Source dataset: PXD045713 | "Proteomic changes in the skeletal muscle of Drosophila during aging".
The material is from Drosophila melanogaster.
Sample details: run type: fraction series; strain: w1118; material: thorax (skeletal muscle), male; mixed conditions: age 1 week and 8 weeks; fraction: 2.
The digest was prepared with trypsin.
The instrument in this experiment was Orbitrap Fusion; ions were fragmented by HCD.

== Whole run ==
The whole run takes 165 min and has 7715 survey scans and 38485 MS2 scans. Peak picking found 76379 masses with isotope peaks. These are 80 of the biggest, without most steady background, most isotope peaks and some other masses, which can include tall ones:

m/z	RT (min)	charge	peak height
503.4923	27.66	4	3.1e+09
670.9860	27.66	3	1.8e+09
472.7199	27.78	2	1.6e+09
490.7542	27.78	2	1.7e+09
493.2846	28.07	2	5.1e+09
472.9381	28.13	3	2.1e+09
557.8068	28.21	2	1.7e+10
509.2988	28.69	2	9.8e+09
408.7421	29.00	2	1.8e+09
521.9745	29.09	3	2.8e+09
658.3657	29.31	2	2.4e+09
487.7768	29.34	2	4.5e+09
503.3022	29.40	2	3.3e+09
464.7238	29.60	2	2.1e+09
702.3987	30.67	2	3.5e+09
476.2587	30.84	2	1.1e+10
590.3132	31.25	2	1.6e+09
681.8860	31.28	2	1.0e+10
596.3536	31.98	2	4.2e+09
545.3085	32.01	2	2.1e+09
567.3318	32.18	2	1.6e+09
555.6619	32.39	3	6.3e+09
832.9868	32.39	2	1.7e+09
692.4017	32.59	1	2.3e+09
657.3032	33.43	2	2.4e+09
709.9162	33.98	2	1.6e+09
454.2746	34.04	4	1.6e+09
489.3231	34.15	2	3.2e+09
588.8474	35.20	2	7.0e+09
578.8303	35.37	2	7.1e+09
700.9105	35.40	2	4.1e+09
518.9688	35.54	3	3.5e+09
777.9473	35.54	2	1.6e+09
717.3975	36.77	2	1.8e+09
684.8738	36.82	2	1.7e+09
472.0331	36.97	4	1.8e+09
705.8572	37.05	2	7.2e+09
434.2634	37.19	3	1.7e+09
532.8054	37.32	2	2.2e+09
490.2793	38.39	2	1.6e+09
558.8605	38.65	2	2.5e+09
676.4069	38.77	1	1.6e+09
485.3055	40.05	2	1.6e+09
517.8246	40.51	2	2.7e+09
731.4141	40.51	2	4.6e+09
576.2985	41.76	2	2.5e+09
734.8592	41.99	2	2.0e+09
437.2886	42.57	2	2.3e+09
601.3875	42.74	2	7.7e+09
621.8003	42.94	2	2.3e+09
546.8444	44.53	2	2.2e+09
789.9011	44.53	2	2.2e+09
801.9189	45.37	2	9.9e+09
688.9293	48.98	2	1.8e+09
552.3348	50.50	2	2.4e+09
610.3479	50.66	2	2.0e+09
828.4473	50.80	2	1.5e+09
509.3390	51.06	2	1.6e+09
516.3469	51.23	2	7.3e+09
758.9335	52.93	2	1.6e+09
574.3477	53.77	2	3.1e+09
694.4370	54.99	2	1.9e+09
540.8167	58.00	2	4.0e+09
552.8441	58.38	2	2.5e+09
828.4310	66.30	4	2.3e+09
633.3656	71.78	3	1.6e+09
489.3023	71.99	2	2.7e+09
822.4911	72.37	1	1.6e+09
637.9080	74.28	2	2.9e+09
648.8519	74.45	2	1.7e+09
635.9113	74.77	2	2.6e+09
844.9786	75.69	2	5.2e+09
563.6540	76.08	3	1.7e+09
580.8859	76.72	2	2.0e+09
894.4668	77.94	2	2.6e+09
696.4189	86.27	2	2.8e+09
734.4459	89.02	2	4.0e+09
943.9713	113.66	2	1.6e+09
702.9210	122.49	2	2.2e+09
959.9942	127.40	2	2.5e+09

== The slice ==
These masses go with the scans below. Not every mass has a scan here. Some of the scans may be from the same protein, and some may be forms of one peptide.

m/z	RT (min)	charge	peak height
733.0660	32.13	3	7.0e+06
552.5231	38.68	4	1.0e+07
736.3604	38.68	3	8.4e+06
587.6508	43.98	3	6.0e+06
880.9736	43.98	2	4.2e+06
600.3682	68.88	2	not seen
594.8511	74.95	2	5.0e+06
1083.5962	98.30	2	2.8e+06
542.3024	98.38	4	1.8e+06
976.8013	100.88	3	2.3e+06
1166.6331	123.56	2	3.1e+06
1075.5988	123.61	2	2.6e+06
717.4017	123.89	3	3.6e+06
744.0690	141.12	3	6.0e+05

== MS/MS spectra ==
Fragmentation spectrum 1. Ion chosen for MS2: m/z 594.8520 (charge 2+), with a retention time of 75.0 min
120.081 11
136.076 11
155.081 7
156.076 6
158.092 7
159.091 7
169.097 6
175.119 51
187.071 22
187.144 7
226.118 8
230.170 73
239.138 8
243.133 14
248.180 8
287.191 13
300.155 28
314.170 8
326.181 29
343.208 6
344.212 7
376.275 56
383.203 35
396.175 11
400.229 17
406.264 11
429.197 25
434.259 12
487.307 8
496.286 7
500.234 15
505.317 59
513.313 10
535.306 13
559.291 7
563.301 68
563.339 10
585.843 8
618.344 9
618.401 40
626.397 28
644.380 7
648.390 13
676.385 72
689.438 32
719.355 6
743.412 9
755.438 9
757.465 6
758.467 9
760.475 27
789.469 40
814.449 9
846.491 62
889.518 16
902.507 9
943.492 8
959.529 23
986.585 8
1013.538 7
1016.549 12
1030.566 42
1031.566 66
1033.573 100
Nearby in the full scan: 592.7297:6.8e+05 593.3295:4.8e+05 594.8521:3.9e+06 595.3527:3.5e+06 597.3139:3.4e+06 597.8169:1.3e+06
Explained peaks: [(175.119, "y1"), (343.208, "y3"), (400.229, "y4"), (513.313, "y5"), (626.397, "y6"), (755.438, "y7"), (902.507, "y8"), (287.191, "b1"), (434.259, "b2"), (563.301, "b3"), (676.385, "b4"), (789.469, "b5"), (846.491, "b6"), (158.092, "y1-NH3"), (326.181, "y3-NH3"), (383.203, "y4-NH3"), (496.286, "y5-NH3"), (406.264, "a2"), (535.306, "a3"), (648.390, "a4"), (585.843, "precursor-H2O++"), (226.118, "int(GPA)"), (120.081, "Imm-F"), (230.170, "whole tag")]
Candidates, best first: {"[TMT6plex]-GFELLGPAR": 0.99}
Protein: Uncharacterized protein, isoform B (CT26106, A8JUX3)

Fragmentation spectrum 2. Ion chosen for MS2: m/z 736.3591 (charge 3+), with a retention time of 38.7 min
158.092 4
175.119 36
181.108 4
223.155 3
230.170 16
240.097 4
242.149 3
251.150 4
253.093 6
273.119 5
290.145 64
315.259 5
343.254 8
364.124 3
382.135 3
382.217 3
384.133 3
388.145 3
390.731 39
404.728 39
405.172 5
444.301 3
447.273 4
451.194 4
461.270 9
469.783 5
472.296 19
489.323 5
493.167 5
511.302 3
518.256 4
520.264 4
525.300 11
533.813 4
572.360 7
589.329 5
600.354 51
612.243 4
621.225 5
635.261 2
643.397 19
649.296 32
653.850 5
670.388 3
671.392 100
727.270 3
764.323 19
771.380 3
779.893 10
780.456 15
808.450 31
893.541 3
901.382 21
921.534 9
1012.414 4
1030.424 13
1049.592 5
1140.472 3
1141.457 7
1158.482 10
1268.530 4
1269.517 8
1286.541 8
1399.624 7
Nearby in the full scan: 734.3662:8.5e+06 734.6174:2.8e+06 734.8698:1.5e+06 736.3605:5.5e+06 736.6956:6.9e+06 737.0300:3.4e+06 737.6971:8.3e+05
Explained peaks: [(175.119, "y1"), (290.145, "y2"), (405.172, "y3"), (518.256, "y4"), (649.296, "y5"), (764.323, "y6"), (901.382, "y7"), (451.194, "y7++"), (1030.424, "y8"), (1158.482, "y9"), (1286.541, "y10"), (1399.624, "y11"), (343.254, "b1"), (472.296, "b2"), (600.354, "b3"), (671.392, "b4"), (808.450, "b5"), (404.728, "b5++"), (921.534, "b6"), (461.270, "b6++"), (1049.592, "b7"), (525.300, "b7++"), (589.329, "b8++"), (653.850, "b9++"), (779.893, "b11++"), (158.092, "y1-NH3"), (273.119, "y2-NH3"), (388.145, "y3-NH3"), (1012.414, "y8-H2O"), (1140.472, "y9-H2O"), (1141.457, "y9-NH3"), (1268.530, "y10-H2O"), (1269.517, "y10-NH3"), (635.261, "y10-NH3++"), (771.380, "b11-NH3++"), (315.259, "a1"), (444.301, "a2"), (572.360, "a3"), (643.397, "a4"), (780.456, "a5"), (893.541, "a6"), (223.155, "int(HL-CO)"), (242.149, "int(LQ)"), (251.150, "int(HL)"), (253.093, "int(HD)"), (364.124, "int(EHD-H2O)"), (382.135, "int(EHD)"), (384.133, "int(HDM)"), (230.170, "whole tag")]
Candidates, best first: {"[TMT6plex]-LEQAHLQQEHDMLDDR": 0.99}
Protein: LD27581p (Syx13, Q9VU45)

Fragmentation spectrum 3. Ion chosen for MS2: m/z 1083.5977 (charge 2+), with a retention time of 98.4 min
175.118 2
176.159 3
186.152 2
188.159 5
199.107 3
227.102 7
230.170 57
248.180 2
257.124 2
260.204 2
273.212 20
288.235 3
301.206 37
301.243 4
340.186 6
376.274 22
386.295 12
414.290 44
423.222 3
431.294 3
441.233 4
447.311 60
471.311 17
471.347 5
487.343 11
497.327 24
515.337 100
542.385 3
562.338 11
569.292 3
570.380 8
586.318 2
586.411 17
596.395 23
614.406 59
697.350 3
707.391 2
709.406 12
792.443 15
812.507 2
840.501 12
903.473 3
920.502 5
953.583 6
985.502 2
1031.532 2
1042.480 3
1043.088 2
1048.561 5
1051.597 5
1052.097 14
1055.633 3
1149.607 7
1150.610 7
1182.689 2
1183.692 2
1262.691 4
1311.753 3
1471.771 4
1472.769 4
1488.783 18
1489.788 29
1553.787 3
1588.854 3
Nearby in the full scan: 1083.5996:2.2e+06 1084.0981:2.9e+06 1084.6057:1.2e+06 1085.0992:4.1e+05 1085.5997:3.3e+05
Explained peaks: [(376.274, "y1"), (447.311, "y2"), (562.338, "y3"), (709.406, "y4"), (301.206, "b1"), (414.290, "b2"), (515.337, "b3"), (614.406, "b4"), (840.501, "b6"), (953.583, "b7"), (1182.689, "b9"), (792.443, "y5-CH4SO"), (920.502, "y6-CH4SO"), (1048.561, "y7-CH4SO"), (1149.607, "y8-CH4SO"), (1262.691, "y9-CH4SO"), (1488.783, "y11-CH4SO"), (497.327, "b3-H2O"), (596.395, "b4-H2O"), (273.212, "a1"), (386.295, "a2"), (487.343, "a3"), (586.411, "a4"), (812.507, "a6"), (1051.597, "precursor-CH4SO++"), (199.107, "int(PE-CO)"), (227.102, "int(PE)"), (257.124, "int(QQ)"), (340.186, "int(PEL)"), (441.233, "int(PELT)"), (569.292, "int(PELTQ)"), (697.350, "int(PELTQQ)"), (230.170, "whole tag"), (1150.610, "y8-CH4SO isotope"), (1183.692, "b9 isotope"), (1489.788, "y11-CH4SO isotope")]
Candidates, best first: {"[TMT6plex]-ALTVPELTQQM[Oxidation]FDAK[TMT6plex]": 0.99}
Protein: Tubulin beta-1 chain (betaTub56D, Q24560) (or a close relative)

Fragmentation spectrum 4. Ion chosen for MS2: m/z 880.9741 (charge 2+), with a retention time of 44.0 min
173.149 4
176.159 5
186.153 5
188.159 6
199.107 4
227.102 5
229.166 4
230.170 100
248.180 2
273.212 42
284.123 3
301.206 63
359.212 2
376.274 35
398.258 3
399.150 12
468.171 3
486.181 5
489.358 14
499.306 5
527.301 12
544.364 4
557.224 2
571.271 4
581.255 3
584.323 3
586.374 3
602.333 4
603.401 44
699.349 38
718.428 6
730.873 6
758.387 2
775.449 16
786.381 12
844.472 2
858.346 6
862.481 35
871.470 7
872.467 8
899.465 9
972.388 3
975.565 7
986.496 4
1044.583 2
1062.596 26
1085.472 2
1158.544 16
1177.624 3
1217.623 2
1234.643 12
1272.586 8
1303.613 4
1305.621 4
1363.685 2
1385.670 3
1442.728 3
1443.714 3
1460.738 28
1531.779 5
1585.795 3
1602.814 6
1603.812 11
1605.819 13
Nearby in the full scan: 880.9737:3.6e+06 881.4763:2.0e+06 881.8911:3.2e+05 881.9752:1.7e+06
Explained peaks: [(376.274, "y1"), (489.358, "y2"), (603.401, "y3"), (718.428, "y4"), (775.449, "y5"), (862.481, "y6"), (975.565, "y7"), (1062.596, "y8"), (1177.624, "y9"), (1234.643, "y10"), (1363.685, "y11"), (1460.738, "y12"), (730.873, "y12++"), (301.206, "b1"), (398.258, "b2"), (527.301, "b3"), (584.323, "b4"), (699.349, "b5"), (786.381, "b6"), (899.465, "b7"), (986.496, "b8"), (1158.544, "b10"), (1272.586, "b11"), (1385.670, "b12"), (586.374, "y3-NH3"), (844.472, "y6-H2O"), (1044.583, "y8-H2O"), (1217.623, "y10-NH3"), (1442.728, "y12-H2O"), (1443.714, "y12-NH3"), (273.212, "a1"), (499.306, "a3"), (758.387, "a6"), (871.470, "a7"), (872.467, "precursor-NH3++"), (199.107, "int(PE-CO)"), (227.102, "int(PE)"), (284.123, "int(PEG)"), (399.150, "int(PEGD)"), (486.181, "int(PEGDS)"), (230.170, "whole tag")]
Candidates, best first: {"[TMT6plex]-APEGDSISGDNLK[TMT6plex]": 0.99}
Protein: RE73786p (CG12945, Q8IGK2)

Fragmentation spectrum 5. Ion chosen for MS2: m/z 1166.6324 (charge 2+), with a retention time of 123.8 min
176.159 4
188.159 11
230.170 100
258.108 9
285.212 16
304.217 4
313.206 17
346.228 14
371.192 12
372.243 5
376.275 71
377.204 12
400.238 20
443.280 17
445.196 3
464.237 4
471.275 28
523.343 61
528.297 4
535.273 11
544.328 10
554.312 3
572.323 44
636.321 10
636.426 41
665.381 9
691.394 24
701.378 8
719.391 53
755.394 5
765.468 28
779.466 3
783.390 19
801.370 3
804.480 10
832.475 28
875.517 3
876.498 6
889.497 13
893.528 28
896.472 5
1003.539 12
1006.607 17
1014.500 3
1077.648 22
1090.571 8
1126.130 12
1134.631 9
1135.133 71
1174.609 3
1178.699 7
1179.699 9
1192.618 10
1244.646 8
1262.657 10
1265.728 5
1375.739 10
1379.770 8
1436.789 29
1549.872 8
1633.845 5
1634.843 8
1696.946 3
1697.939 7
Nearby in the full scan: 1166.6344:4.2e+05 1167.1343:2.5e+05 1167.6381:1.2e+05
Explained peaks: [(376.275, "y1"), (523.343, "y2"), (636.426, "y3"), (765.468, "y4"), (893.528, "y5"), (1006.607, "y6"), (1077.648, "y7"), (1178.699, "y8"), (1265.728, "y9"), (1379.770, "y10"), (1436.789, "y11"), (1549.872, "y12"), (1696.946, "y13"), (377.204, "b1"), (464.237, "b2"), (535.273, "b3"), (636.321, "b4"), (783.390, "b5"), (896.472, "b6"), (875.517, "y5-H2O"), (876.498, "y5-NH3"), (400.238, "b2-CH4SO"), (471.275, "b3-CH4SO"), (572.323, "b4-CH4SO"), (719.391, "b5-CH4SO"), (832.475, "b6-CH4SO"), (889.497, "b7-CH4SO"), (1003.539, "b8-CH4SO"), (1090.571, "b9-CH4SO"), (1262.657, "b11-CH4SO"), (1375.739, "b12-CH4SO"), (755.394, "a5"), (1134.631, "precursor-CH4SO++"), (371.192, "int(IQE)"), (230.170, "whole tag"), (1179.699, "y8 isotope")]
Candidates, best first: {"[TMT6plex]-M[Oxidation]SATFIGNSTAIQELFK[TMT6plex]": 0.55, "[TMT6plex]-M[Oxidation]SATFIGNSTAIQEIFK[TMT6plex]": 0.40}
Protein: Tubulin beta-1 chain (betaTub56D, Q24560) (or a close relative)

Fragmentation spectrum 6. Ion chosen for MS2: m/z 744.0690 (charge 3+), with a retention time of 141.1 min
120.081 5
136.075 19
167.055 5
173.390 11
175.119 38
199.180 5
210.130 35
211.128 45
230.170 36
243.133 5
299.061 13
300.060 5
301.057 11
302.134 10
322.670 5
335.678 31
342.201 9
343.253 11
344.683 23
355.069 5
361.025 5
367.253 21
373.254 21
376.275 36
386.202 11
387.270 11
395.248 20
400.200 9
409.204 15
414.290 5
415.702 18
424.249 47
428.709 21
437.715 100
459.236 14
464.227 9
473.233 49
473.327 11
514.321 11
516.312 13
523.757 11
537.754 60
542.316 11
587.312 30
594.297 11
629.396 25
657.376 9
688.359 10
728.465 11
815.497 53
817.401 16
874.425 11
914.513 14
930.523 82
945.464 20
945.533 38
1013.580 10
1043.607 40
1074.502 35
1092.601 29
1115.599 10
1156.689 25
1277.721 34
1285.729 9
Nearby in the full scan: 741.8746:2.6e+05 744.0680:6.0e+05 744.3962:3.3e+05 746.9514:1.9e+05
Explained peaks: [(175.119, "y1"), (387.270, "y3"), (516.312, "y4"), (629.396, "y5"), (728.465, "y6"), (815.497, "y7"), (930.523, "y8"), (1043.607, "y9"), (1156.689, "y10"), (1285.729, "y11"), (424.249, "b2"), (587.312, "b3"), (688.359, "b4"), (344.683, "b4++"), (817.401, "b5"), (409.204, "b5++"), (874.425, "b6"), (437.715, "b6++"), (945.464, "b7"), (473.233, "b7++"), (1074.502, "b8"), (537.754, "b8++"), (594.297, "b9++"), (335.678, "b4-H2O++"), (400.200, "b5-H2O++"), (428.709, "b6-H2O++"), (464.227, "b7-H2O++"), (1115.599, "precursor++"), (243.133, "int(EL)"), (302.134, "int(DSV)"), (342.201, "int(LID)"), (136.075, "Imm-Y"), (230.170, "whole tag")]
Candidates, best first: {"[TMT6plex]-GHYTEGAELIDSVLEVLR": 0.99}
Protein: a variant or close relative of Tubulin beta-1 chain (betaTub56D, Q24560)

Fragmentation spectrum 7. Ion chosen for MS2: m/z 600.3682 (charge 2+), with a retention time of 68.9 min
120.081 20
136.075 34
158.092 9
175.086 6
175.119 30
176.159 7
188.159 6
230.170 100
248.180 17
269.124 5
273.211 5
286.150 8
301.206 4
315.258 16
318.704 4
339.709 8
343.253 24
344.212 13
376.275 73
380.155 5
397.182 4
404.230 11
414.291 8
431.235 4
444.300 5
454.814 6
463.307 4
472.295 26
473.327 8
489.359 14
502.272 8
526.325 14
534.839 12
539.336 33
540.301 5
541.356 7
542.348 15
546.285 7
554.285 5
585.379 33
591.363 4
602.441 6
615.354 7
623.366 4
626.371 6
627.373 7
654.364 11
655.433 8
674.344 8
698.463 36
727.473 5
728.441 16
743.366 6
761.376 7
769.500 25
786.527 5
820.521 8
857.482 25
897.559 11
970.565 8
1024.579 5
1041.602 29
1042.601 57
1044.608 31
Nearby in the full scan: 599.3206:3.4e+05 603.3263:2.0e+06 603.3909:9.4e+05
Explained peaks: [(175.119, "y1"), (431.235, "y3"), (502.272, "y4"), (615.354, "y5"), (728.441, "y6"), (857.482, "y7"), (343.253, "b1"), (472.295, "b2"), (585.379, "b3"), (698.463, "b4"), (769.500, "b5"), (897.559, "b6"), (158.092, "y1-NH3"), (286.150, "y2-NH3"), (315.258, "a1"), (444.300, "a2"), (591.363, "precursor-H2O++"), (230.170, "whole tag")]
Candidates, best first: {"[TMT6plex]-IELLAQQR": 0.99}
Protein: Serine hydroxymethyltransferase (Shmt, Q9W457)

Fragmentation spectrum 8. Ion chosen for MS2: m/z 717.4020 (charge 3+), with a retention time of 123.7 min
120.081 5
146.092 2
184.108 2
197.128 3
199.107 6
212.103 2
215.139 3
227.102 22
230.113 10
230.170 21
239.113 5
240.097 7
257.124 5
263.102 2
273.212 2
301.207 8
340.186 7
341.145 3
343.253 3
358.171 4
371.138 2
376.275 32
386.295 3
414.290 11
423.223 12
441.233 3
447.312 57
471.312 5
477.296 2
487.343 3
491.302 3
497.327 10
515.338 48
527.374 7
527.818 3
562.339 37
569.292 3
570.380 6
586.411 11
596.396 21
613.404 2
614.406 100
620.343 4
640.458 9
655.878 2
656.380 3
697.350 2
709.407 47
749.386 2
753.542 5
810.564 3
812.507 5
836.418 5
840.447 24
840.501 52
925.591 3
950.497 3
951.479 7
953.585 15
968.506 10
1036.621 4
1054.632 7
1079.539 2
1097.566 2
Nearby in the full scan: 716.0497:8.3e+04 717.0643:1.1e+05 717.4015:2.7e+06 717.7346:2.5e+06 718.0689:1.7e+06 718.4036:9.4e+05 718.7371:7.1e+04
Relative to scan 3, this peptide measures about 16.00 Da lighter. The peaks in common include scan 3's b3, b4, b6, b7, y1, y2, y3 and y4.
Explained peaks: [(376.275, "y1"), (447.312, "y2"), (562.339, "y3"), (709.407, "y4"), (840.447, "y5"), (968.506, "y6"), (301.207, "b1"), (414.290, "b2"), (515.338, "b3"), (614.406, "b4"), (840.501, "b6"), (953.585, "b7"), (1054.632, "b8"), (950.497, "y6-H2O"), (951.479, "y6-NH3"), (1079.539, "y7-NH3"), (497.327, "b3-H2O"), (596.396, "b4-H2O"), (1036.621, "b8-H2O"), (273.212, "a1"), (386.295, "a2"), (487.343, "a3"), (586.411, "a4"), (812.507, "a6"), (925.591, "a7"), (197.128, "int(VP)"), (199.107, "int(PE-CO)"), (212.103, "int(TQ-H2O)"), (215.139, "int(LT)"), (227.102, "int(PE)"), (230.113, "int(TQ)"), (257.124, "int(QQ)"), (263.102, "int(FD)"), (340.186, "int(PEL)"), (358.171, "int(TQQ)"), (441.233, "int(PELT)"), (569.292, "int(PELTQ)"), (697.350, "int(PELTQQ)"), (120.081, "Imm-F"), (230.170, "whole tag")]
Candidates, best first: {"[TMT6plex]-ALTVPELTQQMFDAK[TMT6plex]": 0.99}
Protein: Tubulin beta-1 chain (betaTub56D, Q24560) (or a close relative)

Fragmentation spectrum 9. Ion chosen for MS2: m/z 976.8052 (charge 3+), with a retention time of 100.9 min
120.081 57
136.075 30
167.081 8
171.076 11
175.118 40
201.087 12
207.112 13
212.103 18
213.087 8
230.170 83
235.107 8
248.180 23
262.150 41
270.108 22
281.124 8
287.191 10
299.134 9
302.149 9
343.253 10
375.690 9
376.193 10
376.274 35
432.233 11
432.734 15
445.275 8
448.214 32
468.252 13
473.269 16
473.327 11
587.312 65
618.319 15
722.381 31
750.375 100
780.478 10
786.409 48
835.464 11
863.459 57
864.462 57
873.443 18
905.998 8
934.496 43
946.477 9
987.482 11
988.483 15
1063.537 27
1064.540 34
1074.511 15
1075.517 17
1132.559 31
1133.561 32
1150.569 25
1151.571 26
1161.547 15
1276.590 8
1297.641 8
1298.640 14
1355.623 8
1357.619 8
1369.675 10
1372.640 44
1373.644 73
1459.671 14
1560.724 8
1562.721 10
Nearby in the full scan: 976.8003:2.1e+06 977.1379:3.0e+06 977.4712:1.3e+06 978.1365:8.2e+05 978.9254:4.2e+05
Explained peaks: [(175.118, "y1"), (262.150, "y2"), (448.214, "y4"), (618.319, "y6"), (786.409, "y8"), (873.443, "y9"), (987.482, "y10"), (1074.511, "y11"), (1161.547, "y12"), (1372.640, "y14"), (1459.671, "y15"), (1560.724, "y16"), (287.191, "b1"), (473.269, "b2"), (587.312, "b3"), (750.375, "b4"), (863.459, "b5"), (934.496, "b6"), (1063.537, "b7"), (1150.569, "b8"), (1297.641, "b9"), (1355.623, "y14-NH3"), (1132.559, "b8-H2O"), (445.275, "a2"), (722.381, "a4"), (835.464, "a5"), (201.087, "int(AE)"), (207.112, "int(SF-CO)"), (212.103, "int(PN)"), (235.107, "int(SF)"), (281.124, "int(SPN-H2O)"), (299.134, "int(SPN)"), (120.081, "Imm-F"), (136.075, "Imm-Y"), (230.170, "whole tag"), (864.462, "b5 isotope"), (1064.540, "b7 isotope"), (1075.517, "y11 isotope"), (1133.561, "b8-H2O isotope"), (1151.571, "b8 isotope"), (1373.644, "y14 isotope")]
Candidates, best first: {"[TMT6plex]-GWNYLAESFATSPNSSNSPAGLGESR": 0.99}
Protein: Methionine--tRNA ligase, mitochondrial (MetRS-m, Q9VFL5)

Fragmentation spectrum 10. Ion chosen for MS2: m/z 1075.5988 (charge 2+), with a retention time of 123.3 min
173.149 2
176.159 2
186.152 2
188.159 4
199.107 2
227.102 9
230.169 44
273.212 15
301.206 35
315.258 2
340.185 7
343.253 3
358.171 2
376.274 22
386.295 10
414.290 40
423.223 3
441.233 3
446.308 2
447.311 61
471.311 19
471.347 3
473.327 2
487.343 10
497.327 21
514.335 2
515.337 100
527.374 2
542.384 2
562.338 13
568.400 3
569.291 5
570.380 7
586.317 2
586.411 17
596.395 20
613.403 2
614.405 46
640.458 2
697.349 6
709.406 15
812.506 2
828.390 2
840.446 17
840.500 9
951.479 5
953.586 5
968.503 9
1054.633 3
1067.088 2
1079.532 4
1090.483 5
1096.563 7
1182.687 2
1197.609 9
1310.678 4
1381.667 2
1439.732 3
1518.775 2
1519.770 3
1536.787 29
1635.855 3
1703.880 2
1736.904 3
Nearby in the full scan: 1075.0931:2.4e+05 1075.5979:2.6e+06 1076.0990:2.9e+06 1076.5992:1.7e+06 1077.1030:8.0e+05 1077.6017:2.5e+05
The same neutral mass as scan 8, at another charge and at about the same time. The peaks in common include scan 8's b7, b8, y1, y2, y3, y4, y5 and y6.
Explained peaks: [(376.274, "y1"), (447.311, "y2"), (562.338, "y3"), (709.406, "y4"), (840.446, "y5"), (968.503, "y6"), (1096.563, "y7"), (1197.609, "y8"), (1439.732, "y10"), (1536.787, "y11"), (1635.855, "y12"), (1736.904, "y13"), (301.206, "b1"), (414.290, "b2"), (515.337, "b3"), (614.405, "b4"), (840.500, "b6"), (953.586, "b7"), (1054.633, "b8"), (1182.687, "b9"), (1703.880, "b13"), (951.479, "y6-NH3"), (1079.532, "y7-NH3"), (1518.775, "y11-H2O"), (1519.770, "y11-NH3"), (497.327, "b3-H2O"), (596.395, "b4-H2O"), (273.212, "a1"), (386.295, "a2"), (487.343, "a3"), (586.411, "a4"), (812.506, "a6"), (1067.088, "precursor-NH3++"), (199.107, "int(PE-CO)"), (227.102, "int(PE)"), (340.185, "int(PEL)"), (358.171, "int(TQQ)"), (441.233, "int(PELT)"), (569.291, "int(PELTQ)"), (697.349, "int(PELTQQ)"), (230.169, "whole tag")]
Candidates, best first: {"[TMT6plex]-ALTVPELTQQMFDAK[TMT6plex]": 0.99}
Protein: Tubulin beta-1 chain (betaTub56D, Q24560) (or a close relative)

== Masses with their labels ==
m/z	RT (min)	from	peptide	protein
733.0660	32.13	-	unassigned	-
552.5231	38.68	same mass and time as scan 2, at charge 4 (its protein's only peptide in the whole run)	[TMT6plex]-LEQAHLQQEHDMLDDR	Syx13 (rests on one peptide)
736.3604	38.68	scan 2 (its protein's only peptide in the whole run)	[TMT6plex]-LEQAHLQQEHDMLDDR	Syx13 (rests on one peptide)
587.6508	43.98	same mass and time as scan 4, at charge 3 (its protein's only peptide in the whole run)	[TMT6plex]-APEGDSISGDNLK[TMT6plex]	RE73786p (Q8IGK2) (rests on one peptide)
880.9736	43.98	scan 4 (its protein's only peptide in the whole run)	[TMT6plex]-APEGDSISGDNLK[TMT6plex]	RE73786p (Q8IGK2) (rests on one peptide)
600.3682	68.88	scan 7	[TMT6plex]-IELLAQQR	Shmt
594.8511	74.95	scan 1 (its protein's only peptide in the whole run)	[TMT6plex]-GFELLGPAR	Uncharacterized protein, isoform B (A8JUX3) (rests on one peptide)
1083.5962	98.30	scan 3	[TMT6plex]-ALTVPELTQQM[Oxidation]FDAK[TMT6plex]	betaTub56D (or a close relative)
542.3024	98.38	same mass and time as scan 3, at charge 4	[TMT6plex]-ALTVPELTQQM[Oxidation]FDAK[TMT6plex]	betaTub56D (or a close relative)
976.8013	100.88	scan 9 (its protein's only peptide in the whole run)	[TMT6plex]-GWNYLAESFATSPNSSNSPAGLGESR	MetRS-m (rests on one peptide)
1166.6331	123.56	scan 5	[TMT6plex]-M[Oxidation]SATFIGNSTAIQELFK[TMT6plex] (I or L uncertain)	betaTub56D (or a close relative)
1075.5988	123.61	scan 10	[TMT6plex]-ALTVPELTQQMFDAK[TMT6plex]	betaTub56D (or a close relative)
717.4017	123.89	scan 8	[TMT6plex]-ALTVPELTQQMFDAK[TMT6plex]	betaTub56D (or a close relative)
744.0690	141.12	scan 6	[TMT6plex]-GHYTEGAELIDSVLEVLR	a variant or close relative of betaTub56D

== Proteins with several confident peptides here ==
- Scans 3, 5, 6, 8 and 10: 3 peptides of Tubulin beta-1 chain (betaTub56D, Q24560) or of its close relatives.